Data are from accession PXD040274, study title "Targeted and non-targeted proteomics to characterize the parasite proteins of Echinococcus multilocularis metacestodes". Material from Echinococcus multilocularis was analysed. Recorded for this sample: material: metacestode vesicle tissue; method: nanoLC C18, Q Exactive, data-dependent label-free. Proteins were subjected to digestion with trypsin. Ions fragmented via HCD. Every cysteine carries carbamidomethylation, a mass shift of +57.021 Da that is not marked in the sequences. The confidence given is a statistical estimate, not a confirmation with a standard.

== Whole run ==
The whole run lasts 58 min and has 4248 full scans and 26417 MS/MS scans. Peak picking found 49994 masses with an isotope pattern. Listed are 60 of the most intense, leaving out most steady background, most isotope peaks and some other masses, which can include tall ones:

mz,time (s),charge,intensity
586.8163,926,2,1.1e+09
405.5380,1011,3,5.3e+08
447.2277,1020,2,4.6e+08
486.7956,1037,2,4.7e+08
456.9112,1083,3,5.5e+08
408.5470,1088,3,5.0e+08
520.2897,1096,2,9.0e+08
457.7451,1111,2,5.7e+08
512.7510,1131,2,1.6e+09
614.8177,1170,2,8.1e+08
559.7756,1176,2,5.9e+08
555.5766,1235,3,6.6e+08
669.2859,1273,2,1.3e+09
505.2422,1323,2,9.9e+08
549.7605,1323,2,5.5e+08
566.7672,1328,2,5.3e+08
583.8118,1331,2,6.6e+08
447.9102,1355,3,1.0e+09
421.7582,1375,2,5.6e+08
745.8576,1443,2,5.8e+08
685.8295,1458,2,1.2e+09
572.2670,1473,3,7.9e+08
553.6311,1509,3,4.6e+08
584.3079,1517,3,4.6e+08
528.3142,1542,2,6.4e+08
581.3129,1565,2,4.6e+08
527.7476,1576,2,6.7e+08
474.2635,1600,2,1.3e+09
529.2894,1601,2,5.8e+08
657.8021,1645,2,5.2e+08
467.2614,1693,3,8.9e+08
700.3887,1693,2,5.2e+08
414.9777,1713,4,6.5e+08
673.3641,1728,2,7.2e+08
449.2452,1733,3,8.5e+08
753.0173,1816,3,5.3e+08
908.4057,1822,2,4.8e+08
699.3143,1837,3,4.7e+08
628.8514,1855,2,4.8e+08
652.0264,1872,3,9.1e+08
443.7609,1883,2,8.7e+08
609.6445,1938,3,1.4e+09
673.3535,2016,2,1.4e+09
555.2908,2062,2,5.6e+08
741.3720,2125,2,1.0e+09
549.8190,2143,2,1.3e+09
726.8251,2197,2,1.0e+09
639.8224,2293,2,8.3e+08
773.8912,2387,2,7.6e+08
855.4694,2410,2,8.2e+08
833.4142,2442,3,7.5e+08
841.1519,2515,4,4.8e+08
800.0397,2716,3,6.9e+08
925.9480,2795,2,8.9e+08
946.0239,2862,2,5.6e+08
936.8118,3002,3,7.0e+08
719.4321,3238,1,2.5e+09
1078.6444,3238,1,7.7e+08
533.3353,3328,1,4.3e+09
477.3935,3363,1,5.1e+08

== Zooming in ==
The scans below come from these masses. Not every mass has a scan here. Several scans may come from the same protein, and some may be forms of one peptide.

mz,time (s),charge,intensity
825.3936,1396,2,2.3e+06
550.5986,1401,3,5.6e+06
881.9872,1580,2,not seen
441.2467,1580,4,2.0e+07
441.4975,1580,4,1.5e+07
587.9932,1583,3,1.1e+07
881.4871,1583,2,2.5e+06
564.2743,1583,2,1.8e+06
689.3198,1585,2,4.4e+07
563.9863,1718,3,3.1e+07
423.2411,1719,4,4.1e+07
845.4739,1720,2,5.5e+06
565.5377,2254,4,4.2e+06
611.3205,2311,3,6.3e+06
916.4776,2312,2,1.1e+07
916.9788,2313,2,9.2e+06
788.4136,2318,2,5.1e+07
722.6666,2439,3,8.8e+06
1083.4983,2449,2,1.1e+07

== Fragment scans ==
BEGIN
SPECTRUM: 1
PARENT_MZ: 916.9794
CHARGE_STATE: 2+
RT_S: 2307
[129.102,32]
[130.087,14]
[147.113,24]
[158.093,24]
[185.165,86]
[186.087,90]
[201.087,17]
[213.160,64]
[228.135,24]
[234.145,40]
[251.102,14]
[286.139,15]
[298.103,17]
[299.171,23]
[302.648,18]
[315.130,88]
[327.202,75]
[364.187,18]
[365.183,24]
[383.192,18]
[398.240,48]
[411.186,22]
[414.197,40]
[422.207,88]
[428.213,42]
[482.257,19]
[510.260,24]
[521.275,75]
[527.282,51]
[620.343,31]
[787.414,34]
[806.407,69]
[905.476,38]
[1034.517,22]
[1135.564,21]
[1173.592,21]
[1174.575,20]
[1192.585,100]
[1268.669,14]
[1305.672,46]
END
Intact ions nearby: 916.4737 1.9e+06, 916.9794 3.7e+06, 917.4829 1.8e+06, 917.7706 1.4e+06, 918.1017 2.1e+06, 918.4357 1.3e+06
What each peak is: y1 (147.113), y2 (234.145), y3 (365.183), y4 (422.207), y5 (521.275), y6 (620.343), y8 (806.407), y9 (905.476), y10 (1034.517), y11 (1135.564), y12 (1192.585), y13 (1305.672), b2 (213.160), b3 (327.202), b4 (398.240), b5 (527.282), y1-18 (129.102), y1-17 (130.087), y12-18 (1174.575), b5-17 (510.260), a2 (185.165), internal-NA-28 (158.093), internal-NA (186.087), internal-AE (201.087), internal-IN (228.135), internal-EVG (286.139), internal-INA (299.171), internal-NAE (315.130), internal-INAE (428.213)
Proposed peptide: VINAEIGTEVGEVVGMSK at M+1
Estimated confidence: firm, 99%
Source protein: Actin interacting protein 1 (EmuJ_000994400, A0A068YBR6)

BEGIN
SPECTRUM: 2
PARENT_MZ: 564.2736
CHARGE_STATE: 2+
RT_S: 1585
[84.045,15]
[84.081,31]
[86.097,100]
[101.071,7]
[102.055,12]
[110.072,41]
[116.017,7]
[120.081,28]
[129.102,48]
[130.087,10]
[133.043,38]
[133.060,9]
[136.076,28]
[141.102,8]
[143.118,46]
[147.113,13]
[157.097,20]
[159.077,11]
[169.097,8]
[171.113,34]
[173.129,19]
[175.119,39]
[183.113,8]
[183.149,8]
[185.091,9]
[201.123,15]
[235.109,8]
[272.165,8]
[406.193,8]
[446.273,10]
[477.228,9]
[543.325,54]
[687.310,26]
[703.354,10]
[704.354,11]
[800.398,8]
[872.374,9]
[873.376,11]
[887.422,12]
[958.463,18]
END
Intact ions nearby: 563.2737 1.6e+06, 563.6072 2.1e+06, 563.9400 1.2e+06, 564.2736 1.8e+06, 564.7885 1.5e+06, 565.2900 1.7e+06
What each peak is: y1 (147.113), y4 (406.193), y5 (477.228), b2 (185.091), y1-18 (129.102), y1-17 (130.087), b7-18 (704.354), a2 (157.097), immonium K-17 (84.081), immonium F (120.081), immonium Y (136.076)
Proposed peptide: PSGFYVASGDK
Estimated confidence: fair, 75%
Other candidates: none of these (speculative, 25%)
Source protein: Actin interacting protein 1 (EmuJ_000994400, A0A068YBR6), if the peptide is right

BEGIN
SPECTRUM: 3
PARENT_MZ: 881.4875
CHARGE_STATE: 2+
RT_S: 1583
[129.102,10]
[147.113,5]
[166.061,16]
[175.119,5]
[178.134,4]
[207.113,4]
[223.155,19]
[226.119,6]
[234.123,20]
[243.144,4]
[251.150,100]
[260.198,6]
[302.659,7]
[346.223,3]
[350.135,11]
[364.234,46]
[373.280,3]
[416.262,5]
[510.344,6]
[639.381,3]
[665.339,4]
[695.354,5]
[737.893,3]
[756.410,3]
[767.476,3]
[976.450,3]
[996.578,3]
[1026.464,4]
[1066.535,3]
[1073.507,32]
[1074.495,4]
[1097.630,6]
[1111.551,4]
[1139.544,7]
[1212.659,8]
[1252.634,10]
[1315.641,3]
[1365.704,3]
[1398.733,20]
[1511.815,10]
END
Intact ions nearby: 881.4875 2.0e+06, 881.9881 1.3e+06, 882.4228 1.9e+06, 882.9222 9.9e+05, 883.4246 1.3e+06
What each peak is: y1 (147.113), y2 (260.198), y3 (373.280), y4 (510.344), y5 (639.381), y6 (767.476), y8 (996.578), y9 (1097.630), y10 (1212.659), y11 (1398.733), y12 (1511.815), y12^2+ (756.410), b2 (251.150), b3 (364.234), b5 (665.339), b10 (1252.634), b11^2+ (695.354), y1-18 (129.102), b3-18 (346.223), a2 (223.155)
Proposed peptide: LHIWDTTQKEHILK
Estimated confidence: firm, 99%
Source protein: Actin interacting protein 1 (EmuJ_000994400, A0A068YBR6)

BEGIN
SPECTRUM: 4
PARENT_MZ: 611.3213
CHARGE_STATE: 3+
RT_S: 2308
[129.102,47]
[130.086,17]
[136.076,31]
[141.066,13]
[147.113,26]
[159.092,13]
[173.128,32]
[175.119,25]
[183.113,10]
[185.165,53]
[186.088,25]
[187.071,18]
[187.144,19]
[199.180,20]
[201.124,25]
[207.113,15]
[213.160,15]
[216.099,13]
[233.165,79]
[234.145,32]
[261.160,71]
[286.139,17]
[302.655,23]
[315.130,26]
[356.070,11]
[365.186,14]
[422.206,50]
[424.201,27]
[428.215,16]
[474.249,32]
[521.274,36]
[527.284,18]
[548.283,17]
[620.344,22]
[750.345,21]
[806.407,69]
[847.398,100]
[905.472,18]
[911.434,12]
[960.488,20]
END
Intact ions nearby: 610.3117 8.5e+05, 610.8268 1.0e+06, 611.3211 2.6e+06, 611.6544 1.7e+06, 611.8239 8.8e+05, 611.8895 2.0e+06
What each peak is: y1 (147.113), y2 (234.145), y3 (365.186), y4 (422.206), y5 (521.274), y6 (620.344), y8 (806.407), y9 (905.472), b2 (213.160), b5 (527.284), y1-18 (129.102), y1-17 (130.086), a2 (185.165), internal-EVG (286.139), internal-NAE (315.130), internal-INAE (428.215)
Proposed peptide: VINAEIGTEVGEVVGMSK
Estimated confidence: firm, 99%
Source protein: Actin interacting protein 1 (EmuJ_000994400, A0A068YBR6)

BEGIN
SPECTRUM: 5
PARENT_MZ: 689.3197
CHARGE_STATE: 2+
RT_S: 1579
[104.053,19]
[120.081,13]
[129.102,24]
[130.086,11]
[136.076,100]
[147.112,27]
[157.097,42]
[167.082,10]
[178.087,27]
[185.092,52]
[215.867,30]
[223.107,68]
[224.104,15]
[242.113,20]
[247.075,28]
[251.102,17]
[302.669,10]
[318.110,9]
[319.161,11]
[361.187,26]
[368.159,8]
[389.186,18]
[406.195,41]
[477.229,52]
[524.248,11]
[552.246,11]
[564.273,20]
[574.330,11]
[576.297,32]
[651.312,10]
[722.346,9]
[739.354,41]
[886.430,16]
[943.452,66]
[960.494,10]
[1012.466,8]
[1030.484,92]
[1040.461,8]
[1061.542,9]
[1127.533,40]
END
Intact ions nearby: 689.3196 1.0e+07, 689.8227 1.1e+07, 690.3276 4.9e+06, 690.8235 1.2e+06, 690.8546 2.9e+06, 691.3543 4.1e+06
What each peak is: y1 (147.112), y3 (319.161), y4 (406.195), y5 (477.229), y6 (576.297), y7 (739.354), y8 (886.430), y9 (943.452), y10 (1030.484), y11 (1127.533), y11^2+ (564.273), b2 (251.102), y1-18 (129.102), y1-17 (130.086), y10-18 (1012.466), a2 (223.107), internal-SP-28 (157.097), internal-SP-18 (167.082), internal-SP (185.092), internal-PSG-18 (224.104), internal-PSG (242.113), internal-GFY (368.159), internal-PSGFY (552.246), internal-PSGFYV (651.312), immonium F (120.081), immonium Y (136.076)
Proposed peptide: YSPSGFYVASGDK
Estimated confidence: firm, 99%
Source protein: Actin interacting protein 1 (EmuJ_000994400, A0A068YBR6)

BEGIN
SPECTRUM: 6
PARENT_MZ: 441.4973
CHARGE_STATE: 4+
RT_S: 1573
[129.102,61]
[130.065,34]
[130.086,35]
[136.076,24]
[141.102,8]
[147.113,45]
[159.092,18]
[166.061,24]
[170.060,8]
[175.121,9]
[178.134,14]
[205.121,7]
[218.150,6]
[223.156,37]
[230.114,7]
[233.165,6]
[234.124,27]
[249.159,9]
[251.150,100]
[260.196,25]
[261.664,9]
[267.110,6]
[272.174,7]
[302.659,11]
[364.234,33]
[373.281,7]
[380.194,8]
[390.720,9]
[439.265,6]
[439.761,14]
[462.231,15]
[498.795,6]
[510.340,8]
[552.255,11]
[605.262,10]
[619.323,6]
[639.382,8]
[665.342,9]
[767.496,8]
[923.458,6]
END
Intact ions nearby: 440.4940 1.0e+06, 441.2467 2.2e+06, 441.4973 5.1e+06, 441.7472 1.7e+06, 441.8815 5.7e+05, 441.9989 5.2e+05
What each peak is: y1 (147.113), y2 (260.196), y3 (373.281), y4 (510.340), y5 (639.382), y8^2+ (498.795), b2 (251.150), b3 (364.234), b5 (665.342), y1-18 (129.102), y1-17 (130.086), y7-18^2+ (439.265), y7-17^2+ (439.761), a2 (223.156), internal-TQ (230.114), internal-EH (267.110), internal-EHI (380.194), internal-HIWD (552.255), immonium W (159.092)
Proposed peptide: LHIWDTTQKEHILK at M+1
Estimated confidence: firm, 99%
Source protein: Actin interacting protein 1 (EmuJ_000994400, A0A068YBR6)

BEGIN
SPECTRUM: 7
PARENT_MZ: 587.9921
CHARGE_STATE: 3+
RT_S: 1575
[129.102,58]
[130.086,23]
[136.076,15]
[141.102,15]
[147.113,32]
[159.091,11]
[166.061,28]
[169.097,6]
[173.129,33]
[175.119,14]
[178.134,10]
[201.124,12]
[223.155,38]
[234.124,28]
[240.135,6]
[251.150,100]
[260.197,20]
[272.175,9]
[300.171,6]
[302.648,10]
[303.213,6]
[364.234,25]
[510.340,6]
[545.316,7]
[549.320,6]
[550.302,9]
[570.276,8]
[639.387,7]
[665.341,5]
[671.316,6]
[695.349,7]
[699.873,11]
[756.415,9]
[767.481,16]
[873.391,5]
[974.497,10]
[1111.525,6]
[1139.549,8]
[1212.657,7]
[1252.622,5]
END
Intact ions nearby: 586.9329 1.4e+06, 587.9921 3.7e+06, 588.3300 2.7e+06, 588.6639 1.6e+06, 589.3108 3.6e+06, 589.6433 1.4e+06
The same neutral mass as scan 3, at another charge and at about the same time. Recurring here: scan 3's b11^2+, y1, y2, y4, y5, y6, y10 and y12^2+.
What each peak is: y1 (147.113), y2 (260.197), y4 (510.340), y5 (639.387), y6 (767.481), y9^2+ (549.320), y10 (1212.657), y11^2+ (699.873), y12^2+ (756.415), y13^3+ (550.302), b2 (251.150), b3 (364.234), b5 (665.341), b10 (1252.622), b11^2+ (695.349), y1-18 (129.102), y1-17 (130.086), a2 (223.155), internal-IW-28 (272.175), internal-IW (300.171), immonium W (159.091)
Proposed peptide: LHIWDTTQKEHILK
Estimated confidence: firm, 99%
Source protein: Actin interacting protein 1 (EmuJ_000994400, A0A068YBR6)

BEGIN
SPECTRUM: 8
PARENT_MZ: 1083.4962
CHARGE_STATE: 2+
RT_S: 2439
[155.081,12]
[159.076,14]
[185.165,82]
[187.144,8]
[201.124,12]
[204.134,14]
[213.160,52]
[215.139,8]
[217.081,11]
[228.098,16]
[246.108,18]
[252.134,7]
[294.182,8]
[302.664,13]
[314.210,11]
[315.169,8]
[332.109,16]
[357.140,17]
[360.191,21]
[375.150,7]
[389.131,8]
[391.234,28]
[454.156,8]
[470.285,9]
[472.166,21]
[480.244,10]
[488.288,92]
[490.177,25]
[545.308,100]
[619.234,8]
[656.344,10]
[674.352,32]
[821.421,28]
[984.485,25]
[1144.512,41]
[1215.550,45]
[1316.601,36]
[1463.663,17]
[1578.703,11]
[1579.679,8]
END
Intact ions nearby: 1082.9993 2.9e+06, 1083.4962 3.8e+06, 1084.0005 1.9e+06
What each peak is: y2 (294.182), y3 (391.234), y4 (488.288), y5 (545.308), y6 (674.352), y7 (821.421), y8 (984.485), y9 (1144.512), y10 (1215.550), y11 (1316.601), y12 (1463.663), y13 (1578.703), b2 (213.160), b3 (314.210), y6-18 (656.344), a2 (185.165), internal-GP (155.081), internal-TG (159.076), internal-VT (201.124), internal-SE (217.081), internal-TGS-18 (228.098), internal-TGS (246.108), internal-GPP (252.134), internal-SED (332.109), internal-TGSE (375.150), internal-GSED (389.131)
Proposed peptide: LVTGSEDFTACYFEGPPFK at M+1
Estimated confidence: firm, 99%
Source protein: Actin interacting protein 1 (EmuJ_000994400, A0A068YBR6)

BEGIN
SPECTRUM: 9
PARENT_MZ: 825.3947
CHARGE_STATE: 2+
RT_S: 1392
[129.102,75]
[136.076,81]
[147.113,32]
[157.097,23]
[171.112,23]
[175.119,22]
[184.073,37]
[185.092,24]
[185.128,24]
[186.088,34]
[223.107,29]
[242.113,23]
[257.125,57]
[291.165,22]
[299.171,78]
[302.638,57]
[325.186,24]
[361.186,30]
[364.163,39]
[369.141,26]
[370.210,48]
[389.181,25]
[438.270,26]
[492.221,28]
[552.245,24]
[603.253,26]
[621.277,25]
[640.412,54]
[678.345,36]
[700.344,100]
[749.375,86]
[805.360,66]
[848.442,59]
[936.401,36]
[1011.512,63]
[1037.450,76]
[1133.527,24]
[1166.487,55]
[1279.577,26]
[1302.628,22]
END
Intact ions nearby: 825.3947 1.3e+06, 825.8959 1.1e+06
Against scan 5, the neutral mass is about 272.15 Da heavier. Recurring here: that scan's y1. Moved by the same mass: that scan's y4 to 678.345 (y7 here), y5 to 749.375 (y8 here), y6 to 848.442 (y9 here), y7 to 1011.512 (y10 here), y10 to 1302.628 (y13 here).
What each peak is: y1 (147.113), y3 (291.165), y7 (678.345), y8 (749.375), y9 (848.442), y10 (1011.512), y13 (1302.628), y14^2+ (700.344), y1-18 (129.102), a2 (223.107), internal-PSG (242.113), internal-PSGF (389.181), internal-PSGFY (552.245), immonium Y (136.076)
Proposed peptide: YSPSGFYVASGDKSGK
Estimated confidence: firm, 99%
Source protein: Actin interacting protein 1 (EmuJ_000994400, A0A068YBR6)
Probably mixed in: LGQALETMGQQQGCK, charge 2, m/z 824.89; its peaks: b2 (171.112), b3 (299.171), y3 (364.163), b4 (370.210), y4 (492.221), y7 (805.360), y8 (936.401), y9 (1037.450), y10 (1166.487), y11 (1279.577)

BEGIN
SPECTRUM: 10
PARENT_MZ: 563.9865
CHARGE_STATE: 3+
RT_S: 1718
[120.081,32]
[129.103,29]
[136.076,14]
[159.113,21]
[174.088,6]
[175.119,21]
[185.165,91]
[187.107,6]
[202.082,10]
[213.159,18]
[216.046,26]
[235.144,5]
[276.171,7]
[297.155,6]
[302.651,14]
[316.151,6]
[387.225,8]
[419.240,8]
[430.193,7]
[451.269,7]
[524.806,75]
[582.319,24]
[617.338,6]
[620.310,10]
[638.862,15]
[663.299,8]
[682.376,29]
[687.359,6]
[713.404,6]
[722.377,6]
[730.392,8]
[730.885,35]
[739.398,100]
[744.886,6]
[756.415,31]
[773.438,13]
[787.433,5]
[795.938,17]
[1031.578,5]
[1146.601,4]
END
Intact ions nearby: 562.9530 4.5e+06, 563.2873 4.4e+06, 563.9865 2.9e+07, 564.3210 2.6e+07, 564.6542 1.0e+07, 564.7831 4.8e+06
What each peak is: y1 (175.119), y3 (419.240), y6 (773.438), y6^2+ (387.225), y7^2+ (451.269), y8^2+ (524.806), y9^2+ (582.319), y10^2+ (638.862), y11^2+ (682.376), y12^2+ (739.398), y13^2+ (795.938), b2 (213.159), y6-17 (756.415), y8-17 (1031.578), y9-17 (1146.601), y12-18^2+ (730.392), y12-17^2+ (730.885), y13-17^2+ (787.433), a2 (185.165), internal-NS-28 (174.088), internal-NS (202.082), internal-FK (276.171), internal-SLD (316.151), internal-NSLD (430.193), immonium F (120.081)
Proposed peptide: VINSLDFKPTRPFR
Estimated confidence: firm, 99%
Source protein: Actin interacting protein 1 (EmuJ_000994400, A0A068YBR6)

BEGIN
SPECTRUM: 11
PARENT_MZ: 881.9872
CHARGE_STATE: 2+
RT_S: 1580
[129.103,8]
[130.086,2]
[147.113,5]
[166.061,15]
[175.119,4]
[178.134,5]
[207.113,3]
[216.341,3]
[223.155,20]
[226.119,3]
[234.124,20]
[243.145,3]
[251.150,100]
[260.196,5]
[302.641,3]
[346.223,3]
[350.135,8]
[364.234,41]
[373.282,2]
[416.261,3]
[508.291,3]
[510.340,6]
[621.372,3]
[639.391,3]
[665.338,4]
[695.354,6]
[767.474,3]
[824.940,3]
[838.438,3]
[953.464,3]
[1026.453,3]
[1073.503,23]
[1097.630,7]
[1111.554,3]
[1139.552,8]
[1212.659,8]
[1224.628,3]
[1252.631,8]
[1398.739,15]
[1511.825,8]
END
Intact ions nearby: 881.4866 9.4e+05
What each peak is: y1 (147.113), y2 (260.196), y3 (373.282), y4 (510.340), y5 (639.391), y6 (767.474), y9 (1097.630), y10 (1212.659), y11 (1398.739), y12 (1511.825), y13^2+ (824.940), b2 (251.150), b3 (364.234), b5 (665.338), b10 (1252.631), b11^2+ (695.354), y1-18 (129.103), y1-17 (130.086), y5-18 (621.372), b3-18 (346.223), a2 (223.155), internal-KEHI (508.291)
Proposed peptide: LHIWDTTQKEHILK at M+1
Estimated confidence: firm, 99%
Source protein: Actin interacting protein 1 (EmuJ_000994400, A0A068YBR6)

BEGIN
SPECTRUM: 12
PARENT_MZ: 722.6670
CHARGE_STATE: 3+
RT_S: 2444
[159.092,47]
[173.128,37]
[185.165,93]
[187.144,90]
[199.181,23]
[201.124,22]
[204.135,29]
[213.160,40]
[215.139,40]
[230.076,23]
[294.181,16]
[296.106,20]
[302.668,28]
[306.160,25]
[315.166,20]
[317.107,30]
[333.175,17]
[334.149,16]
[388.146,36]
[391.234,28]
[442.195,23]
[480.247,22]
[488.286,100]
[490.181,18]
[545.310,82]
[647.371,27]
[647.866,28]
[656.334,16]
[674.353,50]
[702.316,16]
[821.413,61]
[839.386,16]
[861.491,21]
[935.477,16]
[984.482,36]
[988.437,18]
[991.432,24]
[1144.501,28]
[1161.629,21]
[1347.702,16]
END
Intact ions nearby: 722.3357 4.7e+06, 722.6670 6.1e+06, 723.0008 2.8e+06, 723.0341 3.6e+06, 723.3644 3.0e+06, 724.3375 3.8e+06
What each peak is: y2 (294.181), y3 (391.234), y4 (488.286), y5 (545.310), y6 (674.353), y7 (821.413), y8 (984.482), b2 (213.160), y6-18 (656.334), a2 (185.165), internal-VT-28 (173.128), internal-VT (201.124)
Proposed peptide: LVTGSEDFTACYFEGPPFK at M+1
Estimated confidence: firm, 99%
Source protein: Actin interacting protein 1 (EmuJ_000994400, A0A068YBR6)

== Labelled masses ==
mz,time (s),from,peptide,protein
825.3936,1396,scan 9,YSPSGFYVASGDKSGK,Actin interacting protein 1 (A0A068YBR6)
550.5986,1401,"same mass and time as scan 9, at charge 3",YSPSGFYVASGDKSGK,Actin interacting protein 1 (A0A068YBR6)
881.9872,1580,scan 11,LHIWDTTQKEHILK at M+1,Actin interacting protein 1 (A0A068YBR6)
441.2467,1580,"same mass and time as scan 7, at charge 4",LHIWDTTQKEHILK,Actin interacting protein 1 (A0A068YBR6)
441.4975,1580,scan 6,LHIWDTTQKEHILK at M+1,Actin interacting protein 1 (A0A068YBR6)
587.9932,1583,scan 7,LHIWDTTQKEHILK,Actin interacting protein 1 (A0A068YBR6)
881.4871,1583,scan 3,LHIWDTTQKEHILK,Actin interacting protein 1 (A0A068YBR6)
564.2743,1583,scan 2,PSGFYVASGDK (uncertain),"Actin interacting protein 1 (A0A068YBR6), if the peptide is right"
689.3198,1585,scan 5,YSPSGFYVASGDK,Actin interacting protein 1 (A0A068YBR6)
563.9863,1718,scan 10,VINSLDFKPTRPFR,Actin interacting protein 1 (A0A068YBR6)
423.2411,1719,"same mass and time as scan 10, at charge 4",VINSLDFKPTRPFR,Actin interacting protein 1 (A0A068YBR6)
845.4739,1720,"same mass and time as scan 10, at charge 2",VINSLDFKPTRPFR,Actin interacting protein 1 (A0A068YBR6)
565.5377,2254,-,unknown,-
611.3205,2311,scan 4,VINAEIGTEVGEVVGMSK,Actin interacting protein 1 (A0A068YBR6)
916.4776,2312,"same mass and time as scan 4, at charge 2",VINAEIGTEVGEVVGMSK,Actin interacting protein 1 (A0A068YBR6)
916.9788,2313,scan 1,VINAEIGTEVGEVVGMSK at M+1,Actin interacting protein 1 (A0A068YBR6)
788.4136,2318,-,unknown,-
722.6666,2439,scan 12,LVTGSEDFTACYFEGPPFK at M+1,Actin interacting protein 1 (A0A068YBR6)
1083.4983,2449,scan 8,LVTGSEDFTACYFEGPPFK at M+1,Actin interacting protein 1 (A0A068YBR6)

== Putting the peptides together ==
- Scans 1, 3, 4, 5, 6, 7, 8, 9, 10, 11 and 12: 6 peptides of Actin interacting protein 1 (EmuJ_000994400, A0A068YBR6). These scans cover residues 66-95 and 129-179 of its 617 residues. Scan 2 may belong here too.